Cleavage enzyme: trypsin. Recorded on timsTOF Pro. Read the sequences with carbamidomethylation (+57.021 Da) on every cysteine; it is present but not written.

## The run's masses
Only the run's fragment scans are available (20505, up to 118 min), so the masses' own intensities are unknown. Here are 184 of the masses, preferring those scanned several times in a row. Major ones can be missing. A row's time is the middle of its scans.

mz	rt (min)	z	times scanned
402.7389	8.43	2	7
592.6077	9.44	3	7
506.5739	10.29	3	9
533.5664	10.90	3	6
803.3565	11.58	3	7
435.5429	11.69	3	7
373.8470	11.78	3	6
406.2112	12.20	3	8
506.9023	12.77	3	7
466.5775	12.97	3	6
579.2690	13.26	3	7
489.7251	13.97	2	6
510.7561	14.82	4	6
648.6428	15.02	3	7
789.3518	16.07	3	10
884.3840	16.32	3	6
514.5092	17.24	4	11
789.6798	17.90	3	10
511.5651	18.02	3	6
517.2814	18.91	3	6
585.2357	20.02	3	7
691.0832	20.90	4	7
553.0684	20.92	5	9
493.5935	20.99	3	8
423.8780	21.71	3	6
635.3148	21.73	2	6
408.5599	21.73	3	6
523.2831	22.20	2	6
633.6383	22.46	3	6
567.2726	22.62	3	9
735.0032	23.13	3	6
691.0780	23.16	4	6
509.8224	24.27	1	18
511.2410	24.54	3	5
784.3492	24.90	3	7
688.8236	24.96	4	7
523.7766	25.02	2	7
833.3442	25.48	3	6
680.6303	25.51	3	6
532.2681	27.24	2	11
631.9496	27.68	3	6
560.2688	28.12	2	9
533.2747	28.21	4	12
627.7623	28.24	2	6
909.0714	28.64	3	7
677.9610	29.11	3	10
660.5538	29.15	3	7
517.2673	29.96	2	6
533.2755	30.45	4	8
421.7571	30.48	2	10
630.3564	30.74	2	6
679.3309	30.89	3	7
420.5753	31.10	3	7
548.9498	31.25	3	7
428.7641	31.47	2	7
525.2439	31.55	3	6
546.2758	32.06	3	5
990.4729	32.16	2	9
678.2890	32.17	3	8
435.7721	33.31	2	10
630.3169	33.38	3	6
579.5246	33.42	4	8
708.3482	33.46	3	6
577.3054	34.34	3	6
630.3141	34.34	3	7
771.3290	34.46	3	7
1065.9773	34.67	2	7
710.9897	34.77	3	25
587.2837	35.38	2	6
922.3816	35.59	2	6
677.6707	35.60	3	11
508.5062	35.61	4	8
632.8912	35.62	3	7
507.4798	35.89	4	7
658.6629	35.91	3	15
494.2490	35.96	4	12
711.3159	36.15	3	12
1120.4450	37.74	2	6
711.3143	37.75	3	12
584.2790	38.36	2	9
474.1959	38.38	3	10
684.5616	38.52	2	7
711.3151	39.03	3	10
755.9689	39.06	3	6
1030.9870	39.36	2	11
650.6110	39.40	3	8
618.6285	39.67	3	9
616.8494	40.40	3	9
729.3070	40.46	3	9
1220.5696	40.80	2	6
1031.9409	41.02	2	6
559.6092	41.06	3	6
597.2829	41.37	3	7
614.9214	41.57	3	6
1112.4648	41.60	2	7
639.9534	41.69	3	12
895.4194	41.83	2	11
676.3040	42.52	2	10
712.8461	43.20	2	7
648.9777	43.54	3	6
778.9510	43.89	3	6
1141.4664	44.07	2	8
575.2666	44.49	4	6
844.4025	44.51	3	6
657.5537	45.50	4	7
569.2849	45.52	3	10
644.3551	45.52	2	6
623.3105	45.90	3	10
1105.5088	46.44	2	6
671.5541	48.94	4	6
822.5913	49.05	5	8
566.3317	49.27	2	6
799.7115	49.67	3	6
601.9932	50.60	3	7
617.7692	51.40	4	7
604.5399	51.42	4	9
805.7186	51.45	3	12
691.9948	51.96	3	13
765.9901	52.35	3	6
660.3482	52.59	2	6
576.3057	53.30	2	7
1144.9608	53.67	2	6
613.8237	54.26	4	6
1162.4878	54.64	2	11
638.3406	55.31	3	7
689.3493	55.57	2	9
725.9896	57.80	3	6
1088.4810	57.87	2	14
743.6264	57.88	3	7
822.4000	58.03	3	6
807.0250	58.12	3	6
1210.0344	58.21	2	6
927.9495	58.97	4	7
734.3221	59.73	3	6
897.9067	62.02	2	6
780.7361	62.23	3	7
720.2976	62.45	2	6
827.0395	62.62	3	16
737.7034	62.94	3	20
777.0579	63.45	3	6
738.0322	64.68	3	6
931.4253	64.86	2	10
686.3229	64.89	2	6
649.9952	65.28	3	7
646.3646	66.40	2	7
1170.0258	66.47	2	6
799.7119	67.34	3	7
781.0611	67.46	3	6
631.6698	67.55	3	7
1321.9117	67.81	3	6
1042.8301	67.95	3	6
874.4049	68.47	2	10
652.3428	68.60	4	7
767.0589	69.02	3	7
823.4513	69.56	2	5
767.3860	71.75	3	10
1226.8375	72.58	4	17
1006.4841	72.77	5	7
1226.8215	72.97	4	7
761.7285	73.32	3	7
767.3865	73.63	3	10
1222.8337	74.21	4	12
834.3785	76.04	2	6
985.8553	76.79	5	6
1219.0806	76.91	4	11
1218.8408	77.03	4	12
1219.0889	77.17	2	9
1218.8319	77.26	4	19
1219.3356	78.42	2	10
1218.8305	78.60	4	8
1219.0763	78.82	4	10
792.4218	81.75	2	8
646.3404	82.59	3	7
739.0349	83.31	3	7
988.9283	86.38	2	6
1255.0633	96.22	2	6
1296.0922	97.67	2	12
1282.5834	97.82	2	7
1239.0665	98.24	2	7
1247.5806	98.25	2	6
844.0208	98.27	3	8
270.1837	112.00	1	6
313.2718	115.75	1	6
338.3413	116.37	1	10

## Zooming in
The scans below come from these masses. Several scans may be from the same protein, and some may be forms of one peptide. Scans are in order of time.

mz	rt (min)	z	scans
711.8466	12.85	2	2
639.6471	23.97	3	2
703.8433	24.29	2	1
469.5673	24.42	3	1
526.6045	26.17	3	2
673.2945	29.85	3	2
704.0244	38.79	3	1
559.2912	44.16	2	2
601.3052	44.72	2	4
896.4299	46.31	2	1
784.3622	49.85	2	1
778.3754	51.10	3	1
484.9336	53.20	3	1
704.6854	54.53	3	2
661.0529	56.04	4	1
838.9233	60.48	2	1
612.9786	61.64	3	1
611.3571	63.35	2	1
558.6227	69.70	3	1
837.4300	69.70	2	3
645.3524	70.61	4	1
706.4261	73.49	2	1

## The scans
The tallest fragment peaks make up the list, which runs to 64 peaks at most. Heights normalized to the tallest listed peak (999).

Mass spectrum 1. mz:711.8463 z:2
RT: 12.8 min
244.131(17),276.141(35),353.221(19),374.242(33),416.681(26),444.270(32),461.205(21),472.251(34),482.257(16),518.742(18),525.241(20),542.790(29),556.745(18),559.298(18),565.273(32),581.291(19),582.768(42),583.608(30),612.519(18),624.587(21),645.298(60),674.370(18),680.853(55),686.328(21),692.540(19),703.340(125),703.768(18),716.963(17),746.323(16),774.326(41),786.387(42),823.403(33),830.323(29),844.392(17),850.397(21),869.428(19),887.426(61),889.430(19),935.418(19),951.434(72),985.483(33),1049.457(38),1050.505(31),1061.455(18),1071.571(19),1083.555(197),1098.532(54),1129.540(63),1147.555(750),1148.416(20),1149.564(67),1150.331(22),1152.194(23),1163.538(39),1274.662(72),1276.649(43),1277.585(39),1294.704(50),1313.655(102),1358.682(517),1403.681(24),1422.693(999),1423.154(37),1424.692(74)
Top candidate: M[Oxidation]KPVTEM[Oxidation]AEINK
Assignment confidence: 90%
Assignments:
244.131	y2-NH3
276.141	b2
374.242	y3
416.681	b7-NH3²⁺
461.205	M[Oxidation]AEI internal
472.251	b4
525.241	b9²⁺
565.273	y10-H2O²⁺
703.340	prec-NH3²⁺
850.397	y7
951.434	y8
1049.457	b9
1050.505	y9
1083.555	y10-CH4SO
1129.540	y10-H2O
1147.555	y10
1422.693	prec

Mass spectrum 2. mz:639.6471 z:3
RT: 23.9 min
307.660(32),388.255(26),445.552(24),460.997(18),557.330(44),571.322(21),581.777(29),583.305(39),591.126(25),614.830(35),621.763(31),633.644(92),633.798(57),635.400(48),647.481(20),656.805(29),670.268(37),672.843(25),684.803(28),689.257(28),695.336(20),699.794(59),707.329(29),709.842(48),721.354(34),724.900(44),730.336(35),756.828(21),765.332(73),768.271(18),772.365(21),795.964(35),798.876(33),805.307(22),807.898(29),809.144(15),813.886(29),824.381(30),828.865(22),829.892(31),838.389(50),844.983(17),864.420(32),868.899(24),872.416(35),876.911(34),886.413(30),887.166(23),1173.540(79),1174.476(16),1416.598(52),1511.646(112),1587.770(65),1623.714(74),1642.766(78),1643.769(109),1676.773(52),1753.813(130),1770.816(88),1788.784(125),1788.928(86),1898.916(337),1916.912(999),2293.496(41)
Top candidate: EISEDDDRRGQDLIQK
Assignment confidence: 90%
Assignments:
388.255	y3
557.330	y9²⁺
614.830	y10²⁺
633.644	prec-H2O³⁺
689.257	b6
699.794	b12-H2O²⁺
721.354	y12-NH3²⁺
756.828	b13-NH3²⁺
765.332	b13²⁺
876.911	b15-H2O²⁺
1416.598	b12
1511.646	b13-H2O
1587.770	y13
1642.766	b14
1643.769	b14 13C
1753.813	b15-NH3
1770.816	b15

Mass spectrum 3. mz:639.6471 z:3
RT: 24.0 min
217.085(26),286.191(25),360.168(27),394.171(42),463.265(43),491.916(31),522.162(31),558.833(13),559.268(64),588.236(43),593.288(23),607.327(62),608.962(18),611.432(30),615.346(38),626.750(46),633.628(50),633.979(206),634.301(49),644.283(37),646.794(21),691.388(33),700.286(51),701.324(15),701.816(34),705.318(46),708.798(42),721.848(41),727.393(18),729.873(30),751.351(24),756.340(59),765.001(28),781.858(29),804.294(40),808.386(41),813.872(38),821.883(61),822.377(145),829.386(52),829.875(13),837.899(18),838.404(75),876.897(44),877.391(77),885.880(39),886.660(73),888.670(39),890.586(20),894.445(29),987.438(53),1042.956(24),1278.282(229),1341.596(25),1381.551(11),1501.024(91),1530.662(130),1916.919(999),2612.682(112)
Top candidate: EISEDDDRRGQDLIQK
Assignment confidence: 90%
Assignments:
633.979	prec-NH3³⁺
700.286	b12-NH3²⁺
708.798	b12²⁺
727.393	y6-NH3
729.873	y12²⁺
756.340	b13-H2O²⁺
804.294	b7
821.883	b14²⁺
829.386	y14-NH3²⁺
837.899	y14²⁺
876.897	b15-H2O²⁺
877.391	b15-NH3²⁺
894.445	y15²⁺
1916.919	prec

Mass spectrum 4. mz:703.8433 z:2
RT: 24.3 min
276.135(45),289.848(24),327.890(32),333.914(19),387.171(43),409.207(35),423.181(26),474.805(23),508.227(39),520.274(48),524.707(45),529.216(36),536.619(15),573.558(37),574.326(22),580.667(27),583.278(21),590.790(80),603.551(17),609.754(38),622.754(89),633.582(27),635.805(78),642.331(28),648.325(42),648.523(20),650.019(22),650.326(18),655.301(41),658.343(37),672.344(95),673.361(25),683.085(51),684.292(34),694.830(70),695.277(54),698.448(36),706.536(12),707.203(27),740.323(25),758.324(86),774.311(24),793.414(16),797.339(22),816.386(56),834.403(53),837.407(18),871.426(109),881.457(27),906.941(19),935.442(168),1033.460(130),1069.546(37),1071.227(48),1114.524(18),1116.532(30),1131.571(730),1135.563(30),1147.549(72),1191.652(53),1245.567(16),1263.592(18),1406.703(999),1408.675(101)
Relative to scan 1, this peptide measures about 16.01 Da lighter. Shared peaks include scan 1's b2. Shifted by that mass: that scan's b9 to 1033.460, y7 to 834.403, y8 to 935.442, y10 to 1131.571.
Top candidate: M[Oxidation]KPVTEMAEINK
Assignment confidence: 90%
Assignments:
276.135	b2
508.227	b9-H2O²⁺
574.326	y5
816.386	y7-H2O
834.403	y7
935.442	y8
1033.460	b9
1114.524	y10-NH3
1131.571	y10
1406.703	prec

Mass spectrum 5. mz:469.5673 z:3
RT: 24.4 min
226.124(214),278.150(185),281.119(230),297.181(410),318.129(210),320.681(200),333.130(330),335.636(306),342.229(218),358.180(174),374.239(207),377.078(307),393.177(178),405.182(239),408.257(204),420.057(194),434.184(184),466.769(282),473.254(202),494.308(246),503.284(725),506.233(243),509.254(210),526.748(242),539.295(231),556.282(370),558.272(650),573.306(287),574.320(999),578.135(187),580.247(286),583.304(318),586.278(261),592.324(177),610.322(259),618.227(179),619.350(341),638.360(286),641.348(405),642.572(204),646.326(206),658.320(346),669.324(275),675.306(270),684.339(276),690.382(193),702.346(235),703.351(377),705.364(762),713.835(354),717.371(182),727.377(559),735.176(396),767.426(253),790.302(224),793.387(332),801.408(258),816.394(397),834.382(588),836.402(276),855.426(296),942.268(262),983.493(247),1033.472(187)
Top candidate: M[Oxidation]KPVTEMAEINK
Assignment confidence: 90%
Assignments:
278.150	b5-H2O²⁺
374.239	y3
503.284	y4
509.254	y9-NH3²⁺
556.282	b5-NH3
573.306	b5
574.320	y5
684.339	b6-H2O
702.346	b6
705.364	y6
816.394	y7-H2O
1033.472	b9

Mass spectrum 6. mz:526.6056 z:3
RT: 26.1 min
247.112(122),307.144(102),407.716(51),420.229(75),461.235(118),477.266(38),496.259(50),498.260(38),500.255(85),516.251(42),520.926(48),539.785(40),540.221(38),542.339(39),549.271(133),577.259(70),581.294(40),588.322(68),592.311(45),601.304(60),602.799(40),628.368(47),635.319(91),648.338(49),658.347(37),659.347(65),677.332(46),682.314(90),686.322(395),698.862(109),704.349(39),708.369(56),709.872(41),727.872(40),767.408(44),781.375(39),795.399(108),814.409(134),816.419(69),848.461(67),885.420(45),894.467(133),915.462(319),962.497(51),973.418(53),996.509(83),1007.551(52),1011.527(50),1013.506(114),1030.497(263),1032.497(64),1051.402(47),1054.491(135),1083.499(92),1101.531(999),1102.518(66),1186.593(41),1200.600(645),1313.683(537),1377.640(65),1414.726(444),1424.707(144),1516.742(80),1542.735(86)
Top candidate: YTLVADTKHEICK
Assignment confidence: 99%
Assignments:
247.112	b2-H2O
307.144	y2
407.716	y6²⁺
420.229	y3
477.266	b4
520.926	prec-NH3³⁺
540.221	HEIC internal
549.271	y4
648.338	y11-H2O²⁺
686.322	y5
698.862	y12-H2O²⁺
814.409	y6
915.462	y7
1011.527	b9-H2O
1030.497	y8
1101.531	y9
1200.600	y10
1313.683	y11
1414.726	y12

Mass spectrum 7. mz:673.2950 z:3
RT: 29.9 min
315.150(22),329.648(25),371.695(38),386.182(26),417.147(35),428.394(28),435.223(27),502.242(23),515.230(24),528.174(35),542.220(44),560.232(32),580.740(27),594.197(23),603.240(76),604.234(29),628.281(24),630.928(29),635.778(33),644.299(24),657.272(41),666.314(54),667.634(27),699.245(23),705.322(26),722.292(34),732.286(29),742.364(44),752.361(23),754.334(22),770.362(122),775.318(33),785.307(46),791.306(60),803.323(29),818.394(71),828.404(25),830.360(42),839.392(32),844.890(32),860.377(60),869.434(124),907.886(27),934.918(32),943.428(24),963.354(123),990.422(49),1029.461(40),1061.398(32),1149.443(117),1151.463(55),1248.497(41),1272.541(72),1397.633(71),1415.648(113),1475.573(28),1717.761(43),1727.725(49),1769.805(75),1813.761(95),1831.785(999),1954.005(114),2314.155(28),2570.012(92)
Top candidate: VDDFQQGFDIMRSGMSGK
Assignment confidence: 30%
Also possible: something unlisted [70%]
Assignments:
667.634	prec-NH3³⁺
705.322	y7-NH3
770.362	b13²⁺
844.890	y15²⁺
907.886	b16²⁺
1727.725	b15

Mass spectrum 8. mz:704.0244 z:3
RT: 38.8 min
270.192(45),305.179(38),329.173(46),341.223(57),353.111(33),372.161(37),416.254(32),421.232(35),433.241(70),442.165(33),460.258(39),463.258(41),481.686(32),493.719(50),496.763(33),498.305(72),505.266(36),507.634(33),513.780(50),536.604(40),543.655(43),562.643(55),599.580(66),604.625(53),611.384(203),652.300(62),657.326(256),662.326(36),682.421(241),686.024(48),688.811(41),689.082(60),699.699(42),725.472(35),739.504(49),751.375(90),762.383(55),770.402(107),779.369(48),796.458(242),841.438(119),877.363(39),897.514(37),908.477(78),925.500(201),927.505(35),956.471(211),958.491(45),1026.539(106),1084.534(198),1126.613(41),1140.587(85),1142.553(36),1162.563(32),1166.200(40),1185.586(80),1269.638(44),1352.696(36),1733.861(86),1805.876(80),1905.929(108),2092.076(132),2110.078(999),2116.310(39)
Top candidate: RLVEIANETGADAISHGATGK
Assignment confidence: 99%
Assignments:
270.192	b2
305.179	y3
329.173	y7²⁺
421.232	y9²⁺
433.241	y5
463.258	b8²⁺
498.305	b4
505.266	b9-NH3²⁺
513.780	b9²⁺
611.384	b5
657.326	y7
662.326	b13-NH3²⁺
682.421	b6
762.383	b15-NH3²⁺
770.402	y8
796.458	b7
841.438	y9
897.514	a8
908.477	b8-NH3
925.500	b8
956.471	y10
1026.539	b9
1084.534	y12
1185.586	y13
1269.638	b12
1805.876	b18
2110.078	prec

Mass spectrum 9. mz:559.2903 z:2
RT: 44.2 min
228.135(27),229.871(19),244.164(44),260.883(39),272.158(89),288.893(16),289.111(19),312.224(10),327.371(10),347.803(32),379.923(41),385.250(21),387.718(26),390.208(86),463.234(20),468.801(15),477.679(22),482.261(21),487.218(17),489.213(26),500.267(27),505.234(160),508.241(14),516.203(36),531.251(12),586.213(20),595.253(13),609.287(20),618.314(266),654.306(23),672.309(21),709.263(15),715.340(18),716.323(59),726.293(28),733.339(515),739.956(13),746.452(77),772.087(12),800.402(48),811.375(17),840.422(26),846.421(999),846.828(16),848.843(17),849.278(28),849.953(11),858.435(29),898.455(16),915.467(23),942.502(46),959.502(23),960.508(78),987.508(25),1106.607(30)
Top candidate: GTIDILESNR
Assignment confidence: 35%
Also possible: GTIIDLESNR [20%]; something unlisted [45%]
These differ by one swap of neighbours.
Assignments for the leading candidate:
244.164	a3
272.158	b3
482.261	b5-H2O
487.218	y4-H2O
500.267	b5
505.234	y4
618.314	y5
846.421	y7
959.502	y8

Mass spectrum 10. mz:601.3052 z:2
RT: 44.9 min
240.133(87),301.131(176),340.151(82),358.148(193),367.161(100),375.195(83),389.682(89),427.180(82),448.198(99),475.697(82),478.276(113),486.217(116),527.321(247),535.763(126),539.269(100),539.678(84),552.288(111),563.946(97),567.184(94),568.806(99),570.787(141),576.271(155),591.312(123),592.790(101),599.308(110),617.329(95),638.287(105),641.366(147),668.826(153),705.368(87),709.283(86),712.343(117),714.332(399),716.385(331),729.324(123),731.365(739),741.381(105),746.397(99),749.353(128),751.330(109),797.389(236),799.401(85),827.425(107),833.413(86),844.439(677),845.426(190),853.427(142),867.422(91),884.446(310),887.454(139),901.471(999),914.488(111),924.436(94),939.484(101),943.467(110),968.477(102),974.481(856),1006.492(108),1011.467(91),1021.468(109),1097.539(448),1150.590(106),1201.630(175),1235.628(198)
Top candidate: NWGLNELNNK
Assignment confidence: 99%
Assignments:
301.131	b2
358.148	b3
375.195	y3
535.763	y9-NH3²⁺
592.790	prec-NH3²⁺
599.308	y5-H2O
617.329	y5
714.332	b6
731.365	y6
827.425	y7-NH3
844.439	y7
884.446	y8-NH3
901.471	y8
924.436	b8-NH3

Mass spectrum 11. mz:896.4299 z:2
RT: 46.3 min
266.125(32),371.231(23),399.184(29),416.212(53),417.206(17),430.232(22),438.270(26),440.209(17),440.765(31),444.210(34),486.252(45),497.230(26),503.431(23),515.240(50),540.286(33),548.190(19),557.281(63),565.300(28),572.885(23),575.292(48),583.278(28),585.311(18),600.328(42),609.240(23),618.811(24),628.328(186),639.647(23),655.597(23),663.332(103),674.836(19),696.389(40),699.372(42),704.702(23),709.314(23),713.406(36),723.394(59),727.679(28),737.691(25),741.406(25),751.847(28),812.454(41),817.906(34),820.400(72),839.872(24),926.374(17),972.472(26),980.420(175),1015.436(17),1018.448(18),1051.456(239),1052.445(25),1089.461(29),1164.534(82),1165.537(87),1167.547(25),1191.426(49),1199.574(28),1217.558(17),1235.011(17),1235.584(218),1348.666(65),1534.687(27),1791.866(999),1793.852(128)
Top candidate: TGVDALAIACGTSHGAYK
Assignment confidence: 90%
Assignments:
266.125	HGA internal
416.212	a5
444.210	b5
575.292	y5
628.328	b7
674.836	y13²⁺
723.394	b8-H2O
741.406	b8
812.454	b9
820.400	y8
972.472	b10
980.420	y9
1051.456	y10
1164.534	y11
1165.537	y11 13C
1199.574	b13-H2O
1217.558	y12-H2O
1235.584	y12
1348.666	y13
1791.866	prec

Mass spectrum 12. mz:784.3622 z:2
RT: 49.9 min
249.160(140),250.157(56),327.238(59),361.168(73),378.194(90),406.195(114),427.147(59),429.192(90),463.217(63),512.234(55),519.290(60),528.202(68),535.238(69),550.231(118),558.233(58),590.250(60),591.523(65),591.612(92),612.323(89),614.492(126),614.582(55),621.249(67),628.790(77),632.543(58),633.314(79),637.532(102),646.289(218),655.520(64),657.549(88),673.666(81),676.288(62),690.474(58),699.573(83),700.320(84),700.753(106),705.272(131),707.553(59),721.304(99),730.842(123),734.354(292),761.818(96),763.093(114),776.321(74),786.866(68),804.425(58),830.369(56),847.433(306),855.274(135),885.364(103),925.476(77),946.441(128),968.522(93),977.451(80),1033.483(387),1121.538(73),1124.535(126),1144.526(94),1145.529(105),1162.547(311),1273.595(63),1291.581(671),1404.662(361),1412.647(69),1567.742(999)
Top candidate: YLEEGELTDEEIK
Assignment confidence: 99%
Assignments:
249.160	a2
406.195	b3
535.238	b4
633.314	y5
646.289	y11²⁺
721.304	b6
734.354	y6
847.433	y7
1144.526	y10-H2O
1145.529	y10-NH3
1162.547	y10
1273.595	y11-H2O
1291.581	y11
1404.662	y12

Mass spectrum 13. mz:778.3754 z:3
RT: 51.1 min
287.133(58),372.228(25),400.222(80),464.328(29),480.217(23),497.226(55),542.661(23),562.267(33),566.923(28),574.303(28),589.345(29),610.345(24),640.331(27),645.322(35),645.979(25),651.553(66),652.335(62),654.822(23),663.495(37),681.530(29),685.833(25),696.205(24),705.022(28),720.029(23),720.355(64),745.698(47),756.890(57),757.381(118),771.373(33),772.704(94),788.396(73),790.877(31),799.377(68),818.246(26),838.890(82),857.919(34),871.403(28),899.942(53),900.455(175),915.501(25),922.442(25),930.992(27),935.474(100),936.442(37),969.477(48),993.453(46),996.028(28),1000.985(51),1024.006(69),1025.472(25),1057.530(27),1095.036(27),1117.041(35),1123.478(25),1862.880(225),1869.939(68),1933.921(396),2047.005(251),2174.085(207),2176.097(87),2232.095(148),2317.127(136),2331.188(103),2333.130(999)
Top candidate: TGQLAWTRPTVEGHM[Oxidation]GYVWK
Assignment confidence: 99%
Assignments:
287.133	b3
400.222	b4
497.226	y8²⁺
652.335	y5
772.704	prec-NH3³⁺
788.396	y13²⁺
799.377	y6
936.442	y7
993.453	y8
1000.985	b18²⁺
1024.006	y17²⁺
1862.880	y15
1933.921	y16
2047.005	y17
2232.095	y19
2333.130	prec

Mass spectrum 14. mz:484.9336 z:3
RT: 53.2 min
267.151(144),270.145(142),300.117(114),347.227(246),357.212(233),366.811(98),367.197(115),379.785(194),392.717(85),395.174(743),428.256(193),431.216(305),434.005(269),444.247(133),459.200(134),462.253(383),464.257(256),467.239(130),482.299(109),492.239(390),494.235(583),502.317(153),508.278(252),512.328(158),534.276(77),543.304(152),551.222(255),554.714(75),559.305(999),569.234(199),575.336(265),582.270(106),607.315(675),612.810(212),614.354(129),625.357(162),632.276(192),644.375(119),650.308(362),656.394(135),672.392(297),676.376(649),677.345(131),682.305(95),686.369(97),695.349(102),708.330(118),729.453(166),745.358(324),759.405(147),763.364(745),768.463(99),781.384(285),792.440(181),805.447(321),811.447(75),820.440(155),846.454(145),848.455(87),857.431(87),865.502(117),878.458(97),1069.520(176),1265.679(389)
Top candidate: AAHDVLSSIPDSLK
Assignment confidence: 90%
Assignments:
300.117	PDS internal
347.227	y3
395.174	b4
444.247	y4-H2O
462.253	y4
494.235	b5
559.305	y5
607.315	b6
672.392	y6
763.364	b8-H2O
781.384	b8
846.454	y8

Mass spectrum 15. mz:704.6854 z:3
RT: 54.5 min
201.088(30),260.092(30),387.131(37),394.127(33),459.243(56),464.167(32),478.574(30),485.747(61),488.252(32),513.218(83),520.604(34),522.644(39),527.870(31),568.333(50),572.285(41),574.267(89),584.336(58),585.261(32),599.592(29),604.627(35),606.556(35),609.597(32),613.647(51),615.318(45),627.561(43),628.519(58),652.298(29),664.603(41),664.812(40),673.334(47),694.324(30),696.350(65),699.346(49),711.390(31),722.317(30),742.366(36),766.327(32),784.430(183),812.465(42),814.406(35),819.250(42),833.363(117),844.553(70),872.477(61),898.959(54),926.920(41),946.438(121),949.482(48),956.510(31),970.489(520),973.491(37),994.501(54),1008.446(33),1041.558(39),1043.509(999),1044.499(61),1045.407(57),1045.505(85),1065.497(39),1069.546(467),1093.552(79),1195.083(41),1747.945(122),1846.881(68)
Top candidate: AVRETLNADVPLCVDHFR
Assignment confidence: 90%
Assignments:
459.243	y3
485.747	b9²⁺
574.267	y4
585.261	PLCVD internal
664.812	y11²⁺
673.334	y5
722.317	PLCVDH internal
784.430	b7
833.363	y6
946.438	y7
970.489	b9
1041.558	a10
1043.509	y8
1069.546	b10

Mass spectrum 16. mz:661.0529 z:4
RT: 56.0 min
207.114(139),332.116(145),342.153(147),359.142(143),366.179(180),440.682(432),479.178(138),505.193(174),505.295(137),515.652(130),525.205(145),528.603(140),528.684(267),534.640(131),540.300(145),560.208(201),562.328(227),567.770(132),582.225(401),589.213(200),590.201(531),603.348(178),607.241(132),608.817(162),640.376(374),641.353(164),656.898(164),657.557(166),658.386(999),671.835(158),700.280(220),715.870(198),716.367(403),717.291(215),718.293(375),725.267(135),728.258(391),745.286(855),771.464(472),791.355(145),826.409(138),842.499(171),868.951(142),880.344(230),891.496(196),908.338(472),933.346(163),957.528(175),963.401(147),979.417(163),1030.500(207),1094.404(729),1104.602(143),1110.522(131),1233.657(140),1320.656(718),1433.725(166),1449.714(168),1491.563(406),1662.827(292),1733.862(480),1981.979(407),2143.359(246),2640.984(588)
Top candidate: NAHSDGYYADVQSEFDAIPNTAKK
Assignment confidence: 99%
Assignments:
479.178	SEFD internal
525.205	b5
582.225	b6
608.817	y11-NH3²⁺
640.376	y6-H2O
641.353	y6-NH3
658.386	y6
715.870	y13-H2O²⁺
716.367	y13-NH3²⁺
717.291	a7
728.258	b7-NH3
745.286	b7
771.464	y7
842.499	y8
908.338	b8
957.528	y9
1030.500	y18²⁺
1094.404	b10
1104.602	y10
1233.657	y11
1320.656	y12
1662.827	y15
1733.862	y16

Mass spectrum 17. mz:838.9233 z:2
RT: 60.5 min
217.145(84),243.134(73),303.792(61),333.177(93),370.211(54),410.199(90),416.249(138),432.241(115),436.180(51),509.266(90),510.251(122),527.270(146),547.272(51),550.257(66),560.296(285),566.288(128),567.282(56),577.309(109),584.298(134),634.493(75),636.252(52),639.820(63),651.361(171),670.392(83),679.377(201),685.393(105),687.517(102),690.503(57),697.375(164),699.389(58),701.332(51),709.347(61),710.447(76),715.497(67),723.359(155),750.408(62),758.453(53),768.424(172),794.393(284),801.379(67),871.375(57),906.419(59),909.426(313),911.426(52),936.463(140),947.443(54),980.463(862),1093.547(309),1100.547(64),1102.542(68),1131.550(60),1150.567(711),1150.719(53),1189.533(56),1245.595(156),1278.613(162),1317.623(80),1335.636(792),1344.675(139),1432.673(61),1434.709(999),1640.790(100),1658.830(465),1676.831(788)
Top candidate: ELVGQGIADAYQVADK
Assignment confidence: 99%
Assignments:
243.134	b2
333.177	y3
432.241	y4
509.266	b5-H2O
510.251	b5-NH3
527.270	b5
547.272	y10²⁺
560.296	y5
566.288	b6-H2O
567.282	b6-NH3
584.298	b6
639.820	y12²⁺
679.377	b7-H2O
697.375	b7
709.347	y14-NH3²⁺
723.359	y6
750.408	b8-H2O
768.424	b8
794.393	y7
909.426	y8
936.463	b10-H2O
980.463	y9
1093.547	y10
1150.567	y11
1245.595	b12
1278.613	y12
1317.623	y13-H2O
1335.636	y13
1344.675	b13
1434.709	y14
1676.831	prec

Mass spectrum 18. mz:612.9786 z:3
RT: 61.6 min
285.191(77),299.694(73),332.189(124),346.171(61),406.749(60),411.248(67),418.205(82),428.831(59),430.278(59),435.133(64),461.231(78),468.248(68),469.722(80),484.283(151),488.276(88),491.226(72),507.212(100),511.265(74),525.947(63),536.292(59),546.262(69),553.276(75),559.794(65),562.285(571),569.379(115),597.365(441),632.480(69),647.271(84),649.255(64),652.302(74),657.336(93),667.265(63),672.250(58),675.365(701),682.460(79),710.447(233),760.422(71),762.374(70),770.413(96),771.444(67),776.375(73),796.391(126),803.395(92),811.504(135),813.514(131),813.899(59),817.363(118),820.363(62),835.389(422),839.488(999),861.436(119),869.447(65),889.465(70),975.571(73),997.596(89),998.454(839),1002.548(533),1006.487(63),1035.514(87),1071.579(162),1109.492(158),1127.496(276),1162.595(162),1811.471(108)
Top candidate: VLRDLIEYCLTEGQK
Assignment confidence: 90%
Assignments:
332.189	y3
411.248	b7-H2O²⁺
418.205	y7²⁺
461.231	y4
484.283	b4
491.226	y8-NH3²⁺
562.285	y5
597.365	b5
675.365	y6
710.447	b6
835.389	y7
839.488	b7
869.447	y14²⁺
998.454	y8
1002.548	b8
1109.492	y9-H2O
1127.496	y9
1162.595	b9

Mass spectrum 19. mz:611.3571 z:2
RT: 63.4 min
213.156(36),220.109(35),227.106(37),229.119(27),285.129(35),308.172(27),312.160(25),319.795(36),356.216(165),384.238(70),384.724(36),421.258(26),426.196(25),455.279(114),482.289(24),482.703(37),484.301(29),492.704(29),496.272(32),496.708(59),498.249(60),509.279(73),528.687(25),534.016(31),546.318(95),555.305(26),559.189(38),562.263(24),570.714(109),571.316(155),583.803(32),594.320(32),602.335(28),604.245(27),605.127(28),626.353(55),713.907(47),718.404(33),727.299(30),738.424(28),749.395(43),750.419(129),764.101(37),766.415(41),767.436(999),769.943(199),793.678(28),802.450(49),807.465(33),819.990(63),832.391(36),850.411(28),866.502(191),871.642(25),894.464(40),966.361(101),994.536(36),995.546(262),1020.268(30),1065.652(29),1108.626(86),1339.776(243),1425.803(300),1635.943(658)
Top candidate: ILEVPVGPELR
Assignment confidence: 99%
Assignments:
356.216	b3
455.279	b4
571.316	y5
767.436	y7
866.502	y8
995.546	y9
1108.626	y10

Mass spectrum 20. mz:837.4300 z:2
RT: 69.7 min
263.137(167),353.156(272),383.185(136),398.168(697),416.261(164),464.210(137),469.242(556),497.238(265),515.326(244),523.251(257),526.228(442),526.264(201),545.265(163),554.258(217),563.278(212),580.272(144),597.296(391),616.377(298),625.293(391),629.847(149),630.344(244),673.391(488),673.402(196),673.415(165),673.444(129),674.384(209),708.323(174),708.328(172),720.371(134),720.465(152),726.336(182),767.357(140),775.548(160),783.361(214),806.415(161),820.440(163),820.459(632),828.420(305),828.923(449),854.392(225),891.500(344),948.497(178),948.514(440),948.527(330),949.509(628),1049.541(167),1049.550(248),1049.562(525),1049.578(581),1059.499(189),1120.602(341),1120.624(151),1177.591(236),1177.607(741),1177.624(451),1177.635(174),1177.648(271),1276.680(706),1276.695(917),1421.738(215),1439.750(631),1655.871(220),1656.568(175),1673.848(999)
Top candidate: YAYVGATGAFGTVLAGR
Assignment confidence: 99%
Assignments:
263.137	YV internal
398.168	b3
416.261	y4
469.242	a4
497.238	b4
515.326	y5
526.264	a5
554.258	b5
597.296	a6
616.377	y6
625.293	b6
629.847	y14-H2O²⁺
630.344	y14-NH3²⁺
673.402	y7
708.328	b7-H2O
720.371	y15²⁺
726.336	b7
783.361	b8
820.459	y8
828.420	prec-H2O²⁺
828.923	prec-NH3²⁺
854.392	b9
891.500	y9
948.527	y10
1049.578	y11
1120.602	y12
1177.635	y13
1276.695	y14
1421.738	y15-H2O
1439.750	y15
1673.848	prec

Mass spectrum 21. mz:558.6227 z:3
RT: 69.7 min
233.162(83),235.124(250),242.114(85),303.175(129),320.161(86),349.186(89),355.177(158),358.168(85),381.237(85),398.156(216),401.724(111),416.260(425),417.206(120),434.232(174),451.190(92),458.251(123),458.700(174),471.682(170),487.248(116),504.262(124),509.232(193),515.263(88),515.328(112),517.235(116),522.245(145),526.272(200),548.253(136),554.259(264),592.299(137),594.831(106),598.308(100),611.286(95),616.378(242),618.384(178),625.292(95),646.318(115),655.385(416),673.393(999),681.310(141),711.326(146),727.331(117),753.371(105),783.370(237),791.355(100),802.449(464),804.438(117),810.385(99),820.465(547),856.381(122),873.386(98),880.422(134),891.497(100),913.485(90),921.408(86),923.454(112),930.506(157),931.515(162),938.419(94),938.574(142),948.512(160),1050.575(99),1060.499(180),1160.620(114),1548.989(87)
Same neutral mass as scan 20, at another charge and at about the same time. Shared peaks include scan 20's b8, y4, y5, y6, y7, y8, y9 and y10.
Top candidate: YAYVGATGAFGTVLAGR
Assignment confidence: 99%
Assignments:
303.175	y3
320.161	YVG internal
416.260	y4
515.328	y5
554.259	b5
616.378	y6
625.292	b6
655.385	y7-H2O
673.393	y7
783.370	b8
802.449	y8-H2O
820.465	y8
891.497	y9
930.506	y10-H2O
931.515	y10-NH3
948.512	y10
1160.620	y13-NH3

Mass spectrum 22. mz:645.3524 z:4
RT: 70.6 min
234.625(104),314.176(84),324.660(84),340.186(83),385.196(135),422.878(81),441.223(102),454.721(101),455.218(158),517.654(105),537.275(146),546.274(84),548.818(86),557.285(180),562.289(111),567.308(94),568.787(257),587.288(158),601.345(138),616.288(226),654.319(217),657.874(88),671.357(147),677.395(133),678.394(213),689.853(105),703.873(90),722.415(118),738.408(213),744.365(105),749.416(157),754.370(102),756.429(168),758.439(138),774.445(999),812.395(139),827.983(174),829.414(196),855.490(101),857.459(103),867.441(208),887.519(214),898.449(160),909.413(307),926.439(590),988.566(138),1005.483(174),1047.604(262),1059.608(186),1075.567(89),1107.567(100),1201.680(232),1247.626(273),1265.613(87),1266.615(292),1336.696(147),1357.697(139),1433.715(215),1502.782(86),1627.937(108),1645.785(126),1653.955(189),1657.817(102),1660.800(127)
Top candidate: IAVNKNASAGLTFTLTFLLAEPSIS
Assignment confidence: 40%
Also possible: something unlisted [60%]
Assignments:
988.566	b19²⁺

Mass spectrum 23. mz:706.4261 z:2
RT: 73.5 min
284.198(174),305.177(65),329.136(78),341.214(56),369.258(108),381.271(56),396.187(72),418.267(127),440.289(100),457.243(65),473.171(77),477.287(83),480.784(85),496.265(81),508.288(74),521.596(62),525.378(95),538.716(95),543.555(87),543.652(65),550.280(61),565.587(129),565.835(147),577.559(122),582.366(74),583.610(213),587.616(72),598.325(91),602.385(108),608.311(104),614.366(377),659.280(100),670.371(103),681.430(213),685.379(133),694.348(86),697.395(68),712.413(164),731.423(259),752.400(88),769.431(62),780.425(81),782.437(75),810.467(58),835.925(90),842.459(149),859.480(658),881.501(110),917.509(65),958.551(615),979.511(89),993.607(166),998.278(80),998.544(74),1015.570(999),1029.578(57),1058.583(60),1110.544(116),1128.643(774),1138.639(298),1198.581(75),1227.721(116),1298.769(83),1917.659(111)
Top candidate: IAVLGVQEALLASK
Assignment confidence: 99%
Assignments:
284.198	b3
305.177	y3
341.214	AVLG internal
418.267	y4
508.288	y10²⁺
602.385	y6
614.366	y12²⁺
681.430	b7
731.423	y7
810.467	b8
842.459	y8-NH3
859.480	y8
881.501	b9
958.551	y9
998.544	y10-NH3
1015.570	y10
1128.643	y11
1227.721	y12
1298.769	y13

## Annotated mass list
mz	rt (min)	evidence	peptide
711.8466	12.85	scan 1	M[Oxidation]KPVTEM[Oxidation]AEINK
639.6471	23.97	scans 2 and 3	EISEDDDRRGQDLIQK
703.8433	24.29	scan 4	M[Oxidation]KPVTEMAEINK
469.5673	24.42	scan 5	M[Oxidation]KPVTEMAEINK
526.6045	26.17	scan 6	YTLVADTKHEICK
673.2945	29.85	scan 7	VDDFQQGFDIMRSGMSGK (only a guess)
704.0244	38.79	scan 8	RLVEIANETGADAISHGATGK
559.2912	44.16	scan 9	GTIDILESNR (only a guess)
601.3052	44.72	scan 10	NWGLNELNNK
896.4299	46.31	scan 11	TGVDALAIACGTSHGAYK
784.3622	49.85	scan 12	YLEEGELTDEEIK
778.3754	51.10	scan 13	TGQLAWTRPTVEGHM[Oxidation]GYVWK
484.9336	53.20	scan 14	AAHDVLSSIPDSLK
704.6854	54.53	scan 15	AVRETLNADVPLCVDHFR
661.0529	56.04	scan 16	NAHSDGYYADVQSEFDAIPNTAKK
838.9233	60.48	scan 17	ELVGQGIADAYQVADK
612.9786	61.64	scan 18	VLRDLIEYCLTEGQK
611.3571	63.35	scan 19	ILEVPVGPELR
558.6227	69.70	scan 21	YAYVGATGAFGTVLAGR
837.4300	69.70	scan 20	YAYVGATGAFGTVLAGR
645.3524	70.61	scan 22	IAVNKNASAGLTFTLTFLLAEPSIS (only a guess)
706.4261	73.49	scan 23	IAVLGVQEALLASK